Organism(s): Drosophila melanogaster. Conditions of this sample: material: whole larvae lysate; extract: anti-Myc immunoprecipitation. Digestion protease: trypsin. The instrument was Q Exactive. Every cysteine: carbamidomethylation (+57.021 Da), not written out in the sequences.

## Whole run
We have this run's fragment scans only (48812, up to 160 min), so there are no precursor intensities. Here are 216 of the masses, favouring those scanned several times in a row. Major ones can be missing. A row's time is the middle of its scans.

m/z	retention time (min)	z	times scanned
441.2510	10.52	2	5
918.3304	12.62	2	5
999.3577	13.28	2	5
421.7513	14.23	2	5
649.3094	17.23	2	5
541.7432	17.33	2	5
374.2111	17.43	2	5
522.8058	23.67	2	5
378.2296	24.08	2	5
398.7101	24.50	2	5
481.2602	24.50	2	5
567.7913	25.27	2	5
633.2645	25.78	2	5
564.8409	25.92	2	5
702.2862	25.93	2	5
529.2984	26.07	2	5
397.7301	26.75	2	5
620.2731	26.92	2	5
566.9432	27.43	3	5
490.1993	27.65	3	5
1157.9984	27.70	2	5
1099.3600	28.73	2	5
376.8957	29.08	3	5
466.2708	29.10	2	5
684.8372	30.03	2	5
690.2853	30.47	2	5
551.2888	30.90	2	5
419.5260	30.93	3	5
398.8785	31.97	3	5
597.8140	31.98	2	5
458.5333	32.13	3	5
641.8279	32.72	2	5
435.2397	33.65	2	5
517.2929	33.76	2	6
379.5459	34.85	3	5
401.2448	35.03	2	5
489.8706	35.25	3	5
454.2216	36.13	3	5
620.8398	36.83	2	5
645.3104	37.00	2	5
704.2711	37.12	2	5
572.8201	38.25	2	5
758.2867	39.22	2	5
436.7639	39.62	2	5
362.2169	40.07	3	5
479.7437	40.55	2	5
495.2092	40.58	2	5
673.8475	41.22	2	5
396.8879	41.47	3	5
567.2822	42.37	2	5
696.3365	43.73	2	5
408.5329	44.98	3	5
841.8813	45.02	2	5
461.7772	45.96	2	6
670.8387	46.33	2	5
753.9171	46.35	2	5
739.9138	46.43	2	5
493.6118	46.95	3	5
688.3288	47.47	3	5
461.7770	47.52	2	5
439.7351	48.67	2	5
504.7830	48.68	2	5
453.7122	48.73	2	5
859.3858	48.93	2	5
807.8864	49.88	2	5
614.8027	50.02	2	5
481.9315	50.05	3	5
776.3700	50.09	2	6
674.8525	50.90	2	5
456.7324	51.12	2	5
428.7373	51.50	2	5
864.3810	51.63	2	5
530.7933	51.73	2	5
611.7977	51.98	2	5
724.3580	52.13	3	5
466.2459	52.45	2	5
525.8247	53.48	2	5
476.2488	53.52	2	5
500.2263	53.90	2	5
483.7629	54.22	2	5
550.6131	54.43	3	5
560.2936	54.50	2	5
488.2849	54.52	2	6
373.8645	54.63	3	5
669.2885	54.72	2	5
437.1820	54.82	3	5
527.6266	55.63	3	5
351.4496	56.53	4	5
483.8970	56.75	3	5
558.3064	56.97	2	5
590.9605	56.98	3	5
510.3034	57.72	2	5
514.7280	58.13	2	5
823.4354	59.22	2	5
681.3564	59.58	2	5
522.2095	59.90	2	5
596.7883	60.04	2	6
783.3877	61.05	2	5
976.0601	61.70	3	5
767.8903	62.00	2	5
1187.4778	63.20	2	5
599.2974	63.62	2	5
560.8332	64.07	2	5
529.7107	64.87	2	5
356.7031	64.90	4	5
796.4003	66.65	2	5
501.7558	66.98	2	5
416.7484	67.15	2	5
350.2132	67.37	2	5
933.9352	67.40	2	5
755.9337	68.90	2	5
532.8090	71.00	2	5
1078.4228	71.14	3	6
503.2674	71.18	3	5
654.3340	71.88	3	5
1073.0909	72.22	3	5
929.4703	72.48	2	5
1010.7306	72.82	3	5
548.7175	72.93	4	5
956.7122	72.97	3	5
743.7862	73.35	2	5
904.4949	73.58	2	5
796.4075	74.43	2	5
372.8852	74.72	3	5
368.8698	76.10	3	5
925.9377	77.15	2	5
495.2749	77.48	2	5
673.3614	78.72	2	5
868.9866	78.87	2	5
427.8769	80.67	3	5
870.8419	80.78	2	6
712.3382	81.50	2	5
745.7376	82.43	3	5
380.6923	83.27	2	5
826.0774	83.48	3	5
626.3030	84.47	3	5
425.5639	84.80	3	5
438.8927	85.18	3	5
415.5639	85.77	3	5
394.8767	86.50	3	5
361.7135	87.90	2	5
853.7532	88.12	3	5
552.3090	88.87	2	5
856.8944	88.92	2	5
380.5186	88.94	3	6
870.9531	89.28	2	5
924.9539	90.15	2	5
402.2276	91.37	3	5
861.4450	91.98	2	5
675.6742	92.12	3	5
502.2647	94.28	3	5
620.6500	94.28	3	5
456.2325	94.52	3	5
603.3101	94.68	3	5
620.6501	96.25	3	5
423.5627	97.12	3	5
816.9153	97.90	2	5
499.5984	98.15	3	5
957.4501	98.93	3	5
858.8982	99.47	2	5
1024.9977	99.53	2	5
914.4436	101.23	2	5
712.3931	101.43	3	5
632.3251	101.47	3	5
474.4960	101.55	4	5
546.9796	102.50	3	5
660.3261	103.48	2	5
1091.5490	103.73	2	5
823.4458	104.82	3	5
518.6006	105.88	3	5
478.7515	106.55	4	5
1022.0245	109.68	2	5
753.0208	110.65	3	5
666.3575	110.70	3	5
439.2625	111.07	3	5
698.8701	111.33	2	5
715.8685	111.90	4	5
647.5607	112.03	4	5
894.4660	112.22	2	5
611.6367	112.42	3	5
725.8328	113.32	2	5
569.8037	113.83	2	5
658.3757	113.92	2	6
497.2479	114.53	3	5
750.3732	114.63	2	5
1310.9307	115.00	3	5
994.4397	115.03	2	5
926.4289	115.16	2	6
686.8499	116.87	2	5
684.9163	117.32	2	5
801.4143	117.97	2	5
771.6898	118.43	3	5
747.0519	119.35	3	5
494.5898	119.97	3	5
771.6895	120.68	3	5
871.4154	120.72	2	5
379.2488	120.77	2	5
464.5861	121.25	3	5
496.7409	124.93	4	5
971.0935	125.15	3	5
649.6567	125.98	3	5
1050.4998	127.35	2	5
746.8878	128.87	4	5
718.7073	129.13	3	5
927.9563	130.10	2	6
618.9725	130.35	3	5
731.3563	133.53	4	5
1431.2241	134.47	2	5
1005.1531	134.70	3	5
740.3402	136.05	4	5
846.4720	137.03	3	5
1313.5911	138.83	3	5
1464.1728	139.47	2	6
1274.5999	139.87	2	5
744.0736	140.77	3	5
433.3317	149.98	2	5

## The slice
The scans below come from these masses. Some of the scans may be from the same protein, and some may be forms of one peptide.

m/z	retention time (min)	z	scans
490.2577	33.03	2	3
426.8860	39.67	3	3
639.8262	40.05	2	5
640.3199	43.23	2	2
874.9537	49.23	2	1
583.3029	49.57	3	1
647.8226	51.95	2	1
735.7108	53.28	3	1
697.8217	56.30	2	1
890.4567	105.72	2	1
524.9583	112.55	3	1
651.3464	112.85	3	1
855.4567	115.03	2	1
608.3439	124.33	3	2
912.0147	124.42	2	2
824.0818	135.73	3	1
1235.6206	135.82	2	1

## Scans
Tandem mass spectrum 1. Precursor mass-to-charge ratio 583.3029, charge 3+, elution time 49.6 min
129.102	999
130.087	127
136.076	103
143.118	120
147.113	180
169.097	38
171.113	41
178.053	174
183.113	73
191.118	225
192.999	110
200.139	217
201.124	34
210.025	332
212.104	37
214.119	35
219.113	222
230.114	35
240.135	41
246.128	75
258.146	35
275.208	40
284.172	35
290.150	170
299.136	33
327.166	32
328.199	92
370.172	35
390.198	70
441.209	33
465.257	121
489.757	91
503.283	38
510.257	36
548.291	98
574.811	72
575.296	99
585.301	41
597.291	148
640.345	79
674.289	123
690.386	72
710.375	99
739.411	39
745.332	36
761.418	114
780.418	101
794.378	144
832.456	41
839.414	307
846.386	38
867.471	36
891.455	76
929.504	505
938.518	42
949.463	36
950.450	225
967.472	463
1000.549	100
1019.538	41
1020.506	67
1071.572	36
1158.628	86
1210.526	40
Fragment matches: {"y1 +K": 147.113, "y2 +K": 275.208, "y7": 690.386, "y8 +A": 761.418, "y9 +A": 832.456, "y10 +P": 929.504, "y10^2": 465.257, "y11 +A": 1000.549, "y12 +A": 1071.572, "y13 +S": 1158.628, "b2 +FA": 219.113, "b3 +A": 290.150, "y1-H2O": 129.102, "y1-NH3": 130.087, "a2": 191.118, "internal AAS-H2O": 212.104, "internal AAA": 214.119, "internal AAS": 230.114, "internal AAP": 240.135, "internal SAAP": 327.166}
Candidate: FAAAASASAAPAAGGATEKK (confidence 0.99)
Probable co-eluting peptide: AKQELSSFEK, charge 2, m/z 583.81; its peaks: b2 200.139, b3 328.199, y4 510.257, y5 597.291, y6 710.375, y7 839.414, b8 891.455, y8 967.472, b9 1020.506

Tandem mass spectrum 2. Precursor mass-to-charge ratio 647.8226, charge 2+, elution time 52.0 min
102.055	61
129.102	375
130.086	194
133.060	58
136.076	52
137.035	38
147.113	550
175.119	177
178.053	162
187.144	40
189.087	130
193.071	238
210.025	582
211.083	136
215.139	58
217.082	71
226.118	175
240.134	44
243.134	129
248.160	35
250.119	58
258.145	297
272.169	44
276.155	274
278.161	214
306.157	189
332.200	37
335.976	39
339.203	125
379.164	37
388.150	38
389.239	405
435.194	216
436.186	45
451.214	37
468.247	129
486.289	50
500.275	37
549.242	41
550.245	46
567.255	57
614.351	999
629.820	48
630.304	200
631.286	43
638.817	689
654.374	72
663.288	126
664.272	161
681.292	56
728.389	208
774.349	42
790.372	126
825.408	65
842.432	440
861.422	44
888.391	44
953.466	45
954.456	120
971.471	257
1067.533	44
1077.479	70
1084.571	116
Fragment matches: {"y1 +K": 147.113, "y2 +E": 276.155, "y3 +L": 389.239, "y5 +PQ": 614.351, "y6 +N": 728.389, "y7 +N": 842.432, "y8 +E": 971.471, "y9 +L": 1084.571, "b2 +GH(+15.99)": 211.083, "b5 +LEN": 567.255, "b6 +N": 681.292, "y1-H2O": 129.102, "y1-NH3": 130.086, "y2-H2O": 258.145, "y4-NH3": 500.275, "y7-NH3": 825.408, "y8-H2O": 953.466, "y8-NH3": 954.456, "y9-NH3": 1067.533, "b2-H2O": 193.071, "b3-H2O": 306.157, "b4-H2O": 435.194, "b5-H2O": 549.242, "b6-H2O": 663.288, "b6-NH3": 664.272, "b8-H2O": 888.391, "p-H2O^2": 638.817, "internal LE-CO": 215.139, "internal PQ": 226.118, "internal LE": 243.134, "internal PQL": 339.203, "internal PQLE": 468.247, "immonium E": 102.055}
Candidate: GH(+15.99)LENNPQLEK (confidence 0.75)

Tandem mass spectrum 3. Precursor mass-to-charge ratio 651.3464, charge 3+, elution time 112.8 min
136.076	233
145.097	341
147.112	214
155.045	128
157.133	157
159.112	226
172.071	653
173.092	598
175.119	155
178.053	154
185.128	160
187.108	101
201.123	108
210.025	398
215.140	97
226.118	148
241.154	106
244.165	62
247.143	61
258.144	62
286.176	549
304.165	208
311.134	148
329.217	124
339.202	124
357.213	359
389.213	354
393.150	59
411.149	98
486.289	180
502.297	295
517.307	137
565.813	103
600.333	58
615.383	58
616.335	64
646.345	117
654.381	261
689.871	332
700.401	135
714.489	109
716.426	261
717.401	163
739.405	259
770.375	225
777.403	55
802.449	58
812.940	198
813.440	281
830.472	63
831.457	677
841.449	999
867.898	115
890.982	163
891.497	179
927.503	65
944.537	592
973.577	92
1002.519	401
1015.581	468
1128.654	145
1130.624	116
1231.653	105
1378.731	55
Fragment matches: {"y1 +K": 147.112, "y4 +VRD": 517.307, "y5 +E": 646.345, "y7 +LA": 830.472, "y9 +GD": 1002.519, "y10 +K": 1130.624, "y10^2": 565.813, "y11 +T": 1231.653, "y11^2": 616.335, "y12 +F": 1378.731, "y12^2": 689.871, "y13^2 +V": 739.405, "y14^2 +F": 812.940, "y15^2 +G": 841.449, "y16^2 +V": 890.982, "b2 +GN": 172.071, "y7-NH3": 813.440, "b2-NH3": 155.045, "b4-NH3": 311.134, "internal VGF": 304.165}
Candidate: GNVGFVFTKGDLAEVRDK (confidence 0.99)
Probable co-eluting peptide: TALAIDTIINQK, charge 2, m/z 650.88; its peaks: b2 173.092, b3 286.176, b4 357.213, y3 389.213, y4 502.297, y5 615.383, y6 716.426, y7 831.457, y8 944.537, y9 1015.581, y10 1128.654

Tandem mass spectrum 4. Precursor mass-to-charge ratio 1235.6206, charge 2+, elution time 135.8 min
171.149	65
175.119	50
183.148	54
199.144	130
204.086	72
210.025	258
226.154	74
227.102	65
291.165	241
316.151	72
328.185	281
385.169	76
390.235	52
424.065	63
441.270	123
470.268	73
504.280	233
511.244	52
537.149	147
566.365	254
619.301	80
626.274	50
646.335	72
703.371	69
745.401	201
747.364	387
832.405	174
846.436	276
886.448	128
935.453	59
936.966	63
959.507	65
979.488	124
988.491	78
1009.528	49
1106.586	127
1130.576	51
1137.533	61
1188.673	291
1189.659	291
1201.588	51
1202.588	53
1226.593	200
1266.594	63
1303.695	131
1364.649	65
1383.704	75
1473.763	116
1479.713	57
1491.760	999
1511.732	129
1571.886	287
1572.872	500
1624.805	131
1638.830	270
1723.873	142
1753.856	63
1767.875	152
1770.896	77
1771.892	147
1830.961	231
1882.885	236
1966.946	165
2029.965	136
Fragment matches: {"y3 +GSK": 291.165, "y4 +V": 390.235, "y5 +N": 504.280, "y6 +D": 619.301, "y8 +GA": 747.364, "y9 +V": 846.436, "y10 +I": 959.507, "y11 +F": 1106.586, "y12 +C": 1266.594, "y14 +PK": 1491.760, "y15 +F": 1638.830, "y16 +E": 1767.875, "y17 +D": 1882.885, "y18 +F": 2029.965, "b2 +VV": 199.144, "b3 +E": 328.185, "b4 +L": 441.270, "b6 +FD": 703.371, "b7 +E": 832.405, "b8 +F": 979.488, "b11 +PKC": 1364.649, "b12 +F": 1511.732, "b13 +I": 1624.805, "b14 +V": 1723.873, "b17 +GAD": 1966.946, "y14-H2O": 1473.763, "a2": 171.149, "p-H2O^2": 1226.593, "internal PK": 226.154, "internal PKCFI": 646.335, "internal PKCFIV": 745.401}
Candidate: VVELFDEFPKCFIVGADNVGSK (confidence 0.99)

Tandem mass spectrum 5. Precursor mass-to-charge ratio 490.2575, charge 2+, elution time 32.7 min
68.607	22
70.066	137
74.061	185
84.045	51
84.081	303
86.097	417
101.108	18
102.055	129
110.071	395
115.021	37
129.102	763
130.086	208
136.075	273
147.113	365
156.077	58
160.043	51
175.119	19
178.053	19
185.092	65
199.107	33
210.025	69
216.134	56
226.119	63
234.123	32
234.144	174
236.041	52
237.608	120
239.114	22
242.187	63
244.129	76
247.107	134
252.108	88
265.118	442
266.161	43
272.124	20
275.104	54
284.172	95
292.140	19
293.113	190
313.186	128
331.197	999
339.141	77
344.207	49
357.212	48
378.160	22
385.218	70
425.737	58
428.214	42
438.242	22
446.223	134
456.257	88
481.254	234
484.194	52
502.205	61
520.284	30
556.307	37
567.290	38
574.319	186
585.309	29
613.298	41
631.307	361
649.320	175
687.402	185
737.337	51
Fragment matches: {"y1 +K": 147.113, "y2 +S": 234.144, "y3 +P": 331.197, "y4 +D": 446.223, "y5 +K": 574.319, "y6 +I": 687.402, "y6^2": 344.207, "y7^2 +Y": 425.737, "b2 +EY": 293.113, "b5 +IKD": 649.320, "y1-H2O": 129.102, "y1-NH3": 130.086, "y2-H2O": 216.134, "y3-H2O": 313.186, "y4-H2O": 428.214, "y5-H2O": 556.307, "b2-H2O": 275.104, "b5-H2O": 631.307, "a1": 102.055, "a2": 265.118, "p-H2O^2": 481.254, "internal PS": 185.092, "internal IK": 242.187, "internal KD": 244.129, "internal IKD": 357.212, "immonium P": 70.066, "immonium E-H2O": 84.045, "immonium K-NH3": 84.081, "immonium L/I": 86.097, "immonium K": 101.108, "immonium Y": 136.075}
Candidate: EYIKDPSK (confidence 0.99)

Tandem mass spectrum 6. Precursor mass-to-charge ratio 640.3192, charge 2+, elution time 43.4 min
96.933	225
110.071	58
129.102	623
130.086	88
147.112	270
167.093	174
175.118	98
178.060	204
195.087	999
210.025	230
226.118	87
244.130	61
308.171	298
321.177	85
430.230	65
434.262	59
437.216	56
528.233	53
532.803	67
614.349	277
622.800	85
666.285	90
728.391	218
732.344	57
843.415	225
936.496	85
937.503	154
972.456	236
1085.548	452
Fragment matches: {"y1 +K": 147.112, "y5": 614.349, "y6 +N": 728.391, "y7 +N(+0.98)": 843.415, "y8 +E": 972.456, "y9 +L": 1085.548, "b2 +GH": 195.087, "b3 +L": 308.171, "b4 +E": 437.216, "b6 +N(+0.98)N": 666.285, "y1-H2O": 129.102, "y1-NH3": 130.086, "a2": 167.093, "internal PQ": 226.118, "immonium H": 110.071}
Candidate: GHLEN(+0.98)NPQLEK (confidence 0.95)

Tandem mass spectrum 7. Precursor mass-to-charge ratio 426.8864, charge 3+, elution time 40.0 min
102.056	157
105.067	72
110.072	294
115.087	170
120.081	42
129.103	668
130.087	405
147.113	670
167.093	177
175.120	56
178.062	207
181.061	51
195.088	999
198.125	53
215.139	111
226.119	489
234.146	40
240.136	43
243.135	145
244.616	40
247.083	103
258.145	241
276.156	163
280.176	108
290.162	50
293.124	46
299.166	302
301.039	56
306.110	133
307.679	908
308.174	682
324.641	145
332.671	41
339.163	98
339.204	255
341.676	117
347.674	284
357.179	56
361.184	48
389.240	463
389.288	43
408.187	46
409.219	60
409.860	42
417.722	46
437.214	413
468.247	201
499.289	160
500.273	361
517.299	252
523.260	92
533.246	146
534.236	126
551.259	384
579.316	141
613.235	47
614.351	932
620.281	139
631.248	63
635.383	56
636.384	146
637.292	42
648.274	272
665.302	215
Compared with scan 6, the neutral mass is about 0.99 Da lighter. Recurring here: scan 6's b2, b3, b4, y1 and y5. Moved by the same mass: scan 6's b6 to 665.302.
Fragment matches: {"y1 +K": 147.113, "y2 +E": 276.156, "y3 +L": 389.240, "y4 +Q": 517.299, "y5 +P": 614.351, "y5^2": 307.679, "b2 +GH": 195.088, "b3 +L": 308.174, "b4 +E": 437.214, "b5 +N": 551.259, "b6 +N": 665.302, "y1-H2O": 129.103, "y1-NH3": 130.087, "y2-H2O": 258.145, "y4-H2O": 499.289, "y4-NH3": 500.273, "y5-NH3^2": 299.166, "b3-H2O": 290.162, "b5-H2O": 533.246, "b5-NH3": 534.236, "b6-NH3": 648.274, "b6-NH3^2": 324.641, "a2": 167.093, "a3": 280.176, "a4": 409.219, "a5": 523.260, "internal PQ-CO": 198.125, "internal LE-CO": 215.139, "internal PQ": 226.119, "internal LE": 243.135, "internal PQL": 339.204, "internal LEN": 357.179, "internal PQLE": 468.247, "immonium E": 102.056, "immonium H": 110.072}
Candidate: GHLENNPQLEK (confidence 0.99)

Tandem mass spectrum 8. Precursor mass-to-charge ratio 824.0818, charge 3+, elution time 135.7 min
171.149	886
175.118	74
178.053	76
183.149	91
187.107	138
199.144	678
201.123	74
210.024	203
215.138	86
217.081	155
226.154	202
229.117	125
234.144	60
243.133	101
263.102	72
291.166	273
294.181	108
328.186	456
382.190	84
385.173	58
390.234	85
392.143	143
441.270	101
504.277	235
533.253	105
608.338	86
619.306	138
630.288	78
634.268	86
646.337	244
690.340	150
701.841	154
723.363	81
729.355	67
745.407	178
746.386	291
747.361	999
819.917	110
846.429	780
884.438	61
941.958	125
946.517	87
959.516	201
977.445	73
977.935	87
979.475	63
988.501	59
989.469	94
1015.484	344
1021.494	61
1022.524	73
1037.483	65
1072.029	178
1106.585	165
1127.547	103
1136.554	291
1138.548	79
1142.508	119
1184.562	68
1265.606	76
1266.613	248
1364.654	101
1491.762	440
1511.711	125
The same neutral mass as scan 4, in a different charge state and at about the same time. The peaks in common include that scan's y5, y6, y8, y9, y10, y11, y12 and y14.
Fragment matches: {"y2 +SK": 234.144, "y3 +G": 291.166, "y4 +V": 390.234, "y5 +N": 504.277, "y6 +D": 619.306, "y7 +A": 690.340, "y8 +G": 747.361, "y9 +V": 846.429, "y10 +I": 959.516, "y11 +F": 1106.585, "y12 +C": 1266.613, "y14 +PK": 1491.762, "y14^2": 746.386, "y15^2 +F": 819.917, "y16^2 +E": 884.438, "y17^2 +D": 941.958, "y18^2 +F": 1015.484, "y19^2 +L": 1072.029, "y20^2 +E": 1136.554, "b2 +VV": 199.144, "b3 +E": 328.186, "b4 +L": 441.270, "b8": 979.475, "b11 +PKC": 1364.654, "b12 +F": 1511.711, "y4-NH3^2": 187.107, "y8-H2O": 729.355, "y20-H2O^2": 1127.547, "a2": 171.149, "internal VE-CO": 201.123, "internal EL-CO": 215.138, "internal PK": 226.154, "internal VE": 229.117, "internal EL": 243.133, "internal FD": 263.102, "internal FDE": 392.143, "internal FPKC": 533.253, "internal PKCFI": 646.337, "internal PKCFIV": 745.407}
Candidate: VVELFDEFPKCFIVGADNVGSK (confidence 0.99)

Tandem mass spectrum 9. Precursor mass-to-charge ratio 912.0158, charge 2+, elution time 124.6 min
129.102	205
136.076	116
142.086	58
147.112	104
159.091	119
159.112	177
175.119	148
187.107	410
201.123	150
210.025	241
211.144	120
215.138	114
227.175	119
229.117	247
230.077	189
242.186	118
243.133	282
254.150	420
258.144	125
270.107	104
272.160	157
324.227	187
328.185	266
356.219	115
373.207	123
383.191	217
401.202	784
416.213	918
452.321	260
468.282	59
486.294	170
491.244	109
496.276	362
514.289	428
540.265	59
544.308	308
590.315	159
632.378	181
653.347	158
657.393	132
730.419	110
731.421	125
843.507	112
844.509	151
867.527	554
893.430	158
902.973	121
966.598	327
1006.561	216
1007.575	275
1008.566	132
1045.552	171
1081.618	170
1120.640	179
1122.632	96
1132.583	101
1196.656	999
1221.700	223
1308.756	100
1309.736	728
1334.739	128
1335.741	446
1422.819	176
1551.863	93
Fragment matches: {"y1 +K": 147.112, "y4 +PGD": 416.213, "y5 +K": 544.308, "y6 +L": 657.393, "y8 +PI": 867.527, "y9 +V": 966.598, "y10 +D": 1081.618, "y11 +N(+0.98)": 1196.656, "y12 +I": 1309.736, "y13 +I": 1422.819, "y14 +E": 1551.863, "b3 +GTI": 272.160, "b4 +E": 401.202, "b5 +I": 514.289, "y1-H2O": 129.102, "y11-NH3^2": 590.315, "b3-H2O": 254.150, "b4-H2O": 383.191, "b5-H2O": 496.276, "a4": 373.207, "a5": 486.294, "internal IN(+0.98)-CO": 201.123, "internal PI": 211.144, "internal TI": 215.138, "internal II": 227.175, "internal IN(+0.98)": 229.117, "internal LK": 242.186, "internal IE": 243.133, "internal PGD": 270.107, "internal PIL": 324.227, "internal IEI": 356.219, "internal PILK": 452.321}
Candidate: GTIEIIN(+0.98)DVPILKPGDK (confidence 0.99)

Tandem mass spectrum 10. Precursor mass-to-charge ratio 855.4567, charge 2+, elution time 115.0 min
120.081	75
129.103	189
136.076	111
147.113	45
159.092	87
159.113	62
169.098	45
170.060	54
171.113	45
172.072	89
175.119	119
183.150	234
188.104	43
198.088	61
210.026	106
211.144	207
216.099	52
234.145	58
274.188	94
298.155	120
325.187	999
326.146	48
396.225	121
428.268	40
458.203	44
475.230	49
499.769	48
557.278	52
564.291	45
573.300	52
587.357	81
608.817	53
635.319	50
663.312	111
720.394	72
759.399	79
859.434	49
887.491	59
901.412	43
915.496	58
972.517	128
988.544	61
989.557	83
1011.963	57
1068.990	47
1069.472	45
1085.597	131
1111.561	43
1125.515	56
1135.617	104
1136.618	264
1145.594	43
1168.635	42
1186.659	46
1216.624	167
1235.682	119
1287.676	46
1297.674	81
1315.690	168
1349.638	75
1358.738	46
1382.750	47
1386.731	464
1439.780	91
Fragment matches: {"y1 +R": 175.119, "y2 +V": 274.188, "y5 +LAE": 587.357, "y7 +GD": 759.399, "y8 +K": 887.491, "y9 +T": 988.544, "y10 +F": 1135.617, "b2 +GN": 172.072, "b5 +VGF": 475.230, "b5-NH3": 458.203, "b6-NH3": 557.278, "immonium F": 120.081, "y10 M+1": 1136.618}
Candidate: GNVGFVFTKGDLAEVR at M+1 (confidence 0.90)

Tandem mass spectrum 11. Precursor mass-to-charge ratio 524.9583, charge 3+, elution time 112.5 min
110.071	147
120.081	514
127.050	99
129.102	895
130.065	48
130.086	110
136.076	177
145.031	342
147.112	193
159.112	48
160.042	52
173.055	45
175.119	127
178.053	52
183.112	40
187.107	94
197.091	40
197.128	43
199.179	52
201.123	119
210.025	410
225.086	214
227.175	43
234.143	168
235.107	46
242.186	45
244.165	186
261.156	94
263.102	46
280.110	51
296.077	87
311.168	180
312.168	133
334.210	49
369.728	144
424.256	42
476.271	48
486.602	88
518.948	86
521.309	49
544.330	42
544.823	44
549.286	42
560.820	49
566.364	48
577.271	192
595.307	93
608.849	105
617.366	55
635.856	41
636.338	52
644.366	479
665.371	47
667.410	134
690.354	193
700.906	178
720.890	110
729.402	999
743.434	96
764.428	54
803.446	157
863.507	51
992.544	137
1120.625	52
Fragment matches: {"y1 +K": 147.112, "y2 +S": 234.143, "y4 +LE": 476.271, "y9^2": 544.330, "y10^2 +E": 608.849, "y11^2 +A": 644.366, "y12^2 +L": 700.906, "b2 +GD": 173.055, "y1-H2O": 129.102, "y1-NH3": 130.086, "y11-NH3^2": 635.856, "p-H2O^3": 518.948}
Candidate: GDLAEVRDKLLESK (confidence 0.98)

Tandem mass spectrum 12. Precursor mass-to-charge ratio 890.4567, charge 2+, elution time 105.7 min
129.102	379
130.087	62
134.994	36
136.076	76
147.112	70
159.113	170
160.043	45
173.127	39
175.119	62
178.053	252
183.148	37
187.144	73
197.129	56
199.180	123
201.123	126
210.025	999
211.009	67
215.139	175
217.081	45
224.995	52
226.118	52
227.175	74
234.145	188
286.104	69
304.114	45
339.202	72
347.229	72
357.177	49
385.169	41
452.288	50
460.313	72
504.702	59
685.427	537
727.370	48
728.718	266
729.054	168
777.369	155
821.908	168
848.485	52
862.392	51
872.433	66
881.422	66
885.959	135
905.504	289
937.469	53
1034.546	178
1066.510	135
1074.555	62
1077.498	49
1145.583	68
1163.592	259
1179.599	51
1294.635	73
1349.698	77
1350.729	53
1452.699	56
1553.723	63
Fragment matches: {"y1 +K": 147.112, "y2 +S": 234.145, "y3 +I": 347.229, "y4 +L": 460.313, "y6 +PQ": 685.427, "y7 +Y": 848.485, "y8 +G": 905.504, "y9 +E": 1034.546, "y10 +E": 1163.592, "y12 +SV": 1349.698, "b2 +LT": 215.139, "y1-H2O": 129.102, "y1-NH3": 130.087, "y10-H2O": 1145.583, "b2-H2O": 197.129, "a2": 187.144, "internal TDS-H2O": 286.104, "internal TDS": 304.114, "internal PQL": 339.202, "internal PQLI": 452.288, "immonium Y": 136.076}
Candidate: LTTDSVEEGYPQLISK (confidence 0.99)

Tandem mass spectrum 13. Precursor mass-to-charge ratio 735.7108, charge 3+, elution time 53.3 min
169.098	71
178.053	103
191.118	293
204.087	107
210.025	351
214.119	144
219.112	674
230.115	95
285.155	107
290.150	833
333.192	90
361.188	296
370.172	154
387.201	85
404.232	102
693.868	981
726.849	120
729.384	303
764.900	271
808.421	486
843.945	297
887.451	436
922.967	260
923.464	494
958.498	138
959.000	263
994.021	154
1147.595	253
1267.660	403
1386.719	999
Compared with scan 1, the neutral mass is about 457.22 Da heavier. The peaks in common include scan 1's b2 and b3. Shifted by that mass, divided by the ion's charge: that scan's y7 to 1147.595 (y11 here), y10 to 1386.719 (y14 here), y10^2 to 693.868 (y14^2 here).
Fragment matches: {"y11": 1147.595, "y14 +PAA": 1386.719, "y14^2": 693.868, "y15^2 +A": 729.384, "y16^2 +A": 764.900, "y17^2 +S": 808.421, "y18^2 +A": 843.945, "y19^2 +S": 887.451, "y20^2 +A": 922.967, "y21^2 +A": 958.498, "y22^2 +A": 994.021, "b2 +FA": 219.112, "b3 +A": 290.150, "b4 +A": 361.188, "a2": 191.118, "a4": 333.192, "internal AP": 169.098, "internal AAA": 214.119, "internal AAS": 230.115, "internal AAAA": 285.155, "y20^2 M+1": 923.464, "y21^2 M+1": 959.000}
Candidate: FAAAASASAAPAAGGATEKKEEAK (confidence 0.90)

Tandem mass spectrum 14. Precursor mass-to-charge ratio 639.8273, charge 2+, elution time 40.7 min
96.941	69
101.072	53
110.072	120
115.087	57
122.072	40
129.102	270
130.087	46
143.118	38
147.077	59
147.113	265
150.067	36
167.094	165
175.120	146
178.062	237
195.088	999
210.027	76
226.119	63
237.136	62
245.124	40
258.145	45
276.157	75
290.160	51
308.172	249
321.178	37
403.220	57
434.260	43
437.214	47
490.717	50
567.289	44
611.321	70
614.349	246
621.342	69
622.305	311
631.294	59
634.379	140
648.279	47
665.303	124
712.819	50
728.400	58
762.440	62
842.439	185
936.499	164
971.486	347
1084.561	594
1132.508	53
The same neutral mass as scan 7, in a different charge state. Shared peaks include scan 7's b2, b3, b4, b6, y1, y2 and y5.
Fragment matches: {"y1 +K": 147.113, "y2 +E": 276.157, "y5 +PQL": 614.349, "y6 +N": 728.400, "y7 +N": 842.439, "y8 +E": 971.486, "y9 +L": 1084.561, "y10^2 +H": 611.321, "b2 +GH": 195.088, "b3 +L": 308.172, "b4 +E": 437.214, "b6 +NN": 665.303, "y1-H2O": 129.102, "y1-NH3": 130.087, "y2-H2O": 258.145, "b3-H2O": 290.160, "b6-NH3": 648.279, "a2": 167.094, "internal PQ": 226.119, "immonium Q": 101.072, "immonium H": 110.072}
Candidate: GHLENNPQLEK (confidence 0.99)

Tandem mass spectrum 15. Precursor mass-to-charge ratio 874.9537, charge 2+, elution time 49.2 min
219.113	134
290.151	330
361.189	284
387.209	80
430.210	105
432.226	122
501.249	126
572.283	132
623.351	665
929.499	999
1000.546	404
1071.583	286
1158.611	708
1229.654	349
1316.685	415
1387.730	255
Fragment matches: {"y10": 929.499, "y11 +A": 1000.546, "y12 +A": 1071.583, "y13 +S": 1158.611, "y14 +A": 1229.654, "y15 +S": 1316.685, "y16 +A": 1387.730, "b2 +FA": 219.113, "b3 +A": 290.151, "b4 +A": 361.189, "b5 +A": 432.226, "b6-H2O": 501.249, "b7-H2O": 572.283}
Candidate: FAAAASASAAPAAGGATEKK at M+1 (confidence 0.90)

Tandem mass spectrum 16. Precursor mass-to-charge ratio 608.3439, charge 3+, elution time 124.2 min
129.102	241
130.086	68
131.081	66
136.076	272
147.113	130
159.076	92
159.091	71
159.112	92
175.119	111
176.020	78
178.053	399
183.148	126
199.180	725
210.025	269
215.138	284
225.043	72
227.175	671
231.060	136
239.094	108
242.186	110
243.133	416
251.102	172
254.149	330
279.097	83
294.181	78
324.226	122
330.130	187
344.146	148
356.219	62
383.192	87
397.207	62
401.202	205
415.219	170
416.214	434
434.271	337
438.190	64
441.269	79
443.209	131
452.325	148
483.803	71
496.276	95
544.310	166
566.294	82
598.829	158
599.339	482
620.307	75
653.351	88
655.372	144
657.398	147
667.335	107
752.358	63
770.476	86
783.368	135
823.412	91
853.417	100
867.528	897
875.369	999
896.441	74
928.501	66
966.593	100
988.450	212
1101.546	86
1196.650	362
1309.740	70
The same neutral mass as scan 9, in a different charge state and at about the same time. Shared peaks include that scan's y1, y4, y5, y6, y8, y9, y11 and y12.
Fragment matches: {"y1 +K": 147.113, "y4 +PGD": 416.214, "y5 +K": 544.310, "y6 +L": 657.398, "y7 +I": 770.476, "y8 +P": 867.528, "y8^2": 434.271, "y9 +V": 966.593, "y9^2": 483.803, "y11 +N(+0.98)D": 1196.650, "y11^2": 598.829, "y12 +I": 1309.740, "y12^2": 655.372, "b2 +GT": 159.076, "b4 +IE": 401.202, "y1-H2O": 129.102, "y1-NH3": 130.086, "b3-H2O": 254.149, "b4-H2O": 383.192, "b5-H2O": 496.276, "a2": 131.081, "internal PIL": 324.226, "internal N(+0.98)DV": 330.130, "internal IN(+0.98)D": 344.146, "internal IEI": 356.219, "internal PILK": 452.325}
Candidate: GTIEIIN(+0.98)DVPILKPGDK (confidence 0.98)

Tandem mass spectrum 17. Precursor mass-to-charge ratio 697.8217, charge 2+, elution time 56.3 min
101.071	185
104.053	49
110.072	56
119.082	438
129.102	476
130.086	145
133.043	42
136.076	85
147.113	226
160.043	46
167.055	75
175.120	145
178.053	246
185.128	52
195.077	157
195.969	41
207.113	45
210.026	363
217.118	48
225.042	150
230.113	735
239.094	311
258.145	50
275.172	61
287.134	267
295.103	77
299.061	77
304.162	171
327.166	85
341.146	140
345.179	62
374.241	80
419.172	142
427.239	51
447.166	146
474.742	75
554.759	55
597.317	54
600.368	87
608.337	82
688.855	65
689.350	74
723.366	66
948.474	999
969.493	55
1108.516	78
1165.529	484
Fragment matches: {"y1 +K": 147.113, "y2 +Q": 275.172, "y3 +V": 374.241, "y5 +SF": 608.337, "y6 +D": 723.366, "y8 +PQ": 948.474, "y8^2": 474.742, "y9 +C": 1108.516, "y9^2": 554.759, "y10 +G": 1165.529, "b2 +TQ": 230.113, "b3 +G": 287.134, "b4 +C": 447.166, "y1-H2O": 129.102, "y1-NH3": 130.086, "y2-NH3": 258.145, "a4": 419.172, "internal PQD": 341.146, "immonium Q": 101.071, "immonium C(cam)": 133.043}
Candidate: TQGCPQDSFVQK (confidence 0.99)

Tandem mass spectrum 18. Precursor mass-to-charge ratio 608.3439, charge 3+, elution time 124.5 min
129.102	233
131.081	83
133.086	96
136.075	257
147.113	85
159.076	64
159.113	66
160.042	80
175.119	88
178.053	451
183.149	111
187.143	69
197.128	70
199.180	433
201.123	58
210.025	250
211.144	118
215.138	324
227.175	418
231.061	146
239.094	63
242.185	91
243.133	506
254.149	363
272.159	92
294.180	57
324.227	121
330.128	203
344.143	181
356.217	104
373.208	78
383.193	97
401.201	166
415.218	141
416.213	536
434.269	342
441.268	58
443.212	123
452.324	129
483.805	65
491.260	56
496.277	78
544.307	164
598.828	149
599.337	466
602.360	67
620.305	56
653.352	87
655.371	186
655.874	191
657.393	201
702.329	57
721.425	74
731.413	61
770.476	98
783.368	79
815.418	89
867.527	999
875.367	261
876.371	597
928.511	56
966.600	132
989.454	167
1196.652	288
The same precursor as scan 16 and at about the same time. Recurring here: scan 16's y7, y8, y8^2, y9, y9^2, y11, y11^2 and y12^2.
Fragment matches: {"y1 +K": 147.113, "y4 +PGD": 416.213, "y5 +K": 544.307, "y6 +L": 657.393, "y7 +I": 770.476, "y8 +P": 867.527, "y8^2": 434.269, "y9 +V": 966.600, "y9^2": 483.805, "y11 +N(+0.98)D": 1196.652, "y11^2": 598.828, "y12^2 +I": 655.371, "b2 +GT": 159.076, "b3 +I": 272.159, "b4 +E": 401.201, "y1-H2O": 129.102, "b3-H2O": 254.149, "b4-H2O": 383.193, "b5-H2O": 496.277, "a2": 131.081, "a4": 373.208, "internal PIL": 324.227, "internal N(+0.98)DV": 330.128, "internal IN(+0.98)D": 344.143, "internal IEI": 356.217, "internal IN(+0.98)DV": 443.212, "internal PILK": 452.324, "y12^2 M+1": 655.874}
Candidate: GTIEIIN(+0.98)DVPILKPGDK (confidence 0.95)

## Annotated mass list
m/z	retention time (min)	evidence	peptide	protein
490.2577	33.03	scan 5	EYIKDPSK	RpLP0
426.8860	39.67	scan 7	GHLENNPQLEK	RpLP0
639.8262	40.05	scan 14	GHLENNPQLEK	RpLP0
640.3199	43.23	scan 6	GHLEN(+0.98)NPQLEK	RpLP0
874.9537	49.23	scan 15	FAAAASASAAPAAGGATEKK at M+1	RpLP0
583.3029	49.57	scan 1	FAAAASASAAPAAGGATEKK	RpLP0
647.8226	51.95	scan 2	GH(+15.99)LENNPQLEK (uncertain)	RpLP0, if the peptide is right
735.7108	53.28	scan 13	FAAAASASAAPAAGGATEKKEEAK	RpLP0
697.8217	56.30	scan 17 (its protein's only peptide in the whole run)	TQGCPQDSFVQK	MIP26751p (E0R971) (rests on one peptide)
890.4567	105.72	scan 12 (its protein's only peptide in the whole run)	LTTDSVEEGYPQLISK	Mmp1-RC (rests on one peptide)
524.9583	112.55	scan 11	GDLAEVRDKLLESK	RpLP0
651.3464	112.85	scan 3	GNVGFVFTKGDLAEVRDK	RpLP0
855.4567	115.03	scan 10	GNVGFVFTKGDLAEVR at M+1	RpLP0
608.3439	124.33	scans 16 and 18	GTIEIIN(+0.98)DVPILKPGDK	RpLP0
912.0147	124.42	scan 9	GTIEIIN(+0.98)DVPILKPGDK	RpLP0
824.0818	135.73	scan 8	VVELFDEFPKCFIVGADNVGSK	RpLP0
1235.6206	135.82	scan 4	VVELFDEFPKCFIVGADNVGSK	RpLP0

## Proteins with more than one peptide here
- Scans 1, 3, 4, 5, 6, 7, 8, 9, 10, 11, 13, 14, 15, 16 and 18: 9 peptides of Large ribosomal subunit protein uL10 (RpLP0, P19889). These scans cover residues 17-38, 67-77, 84-106, 150-166 and 267-298 of its 317 residues. Scan 2 may belong here too.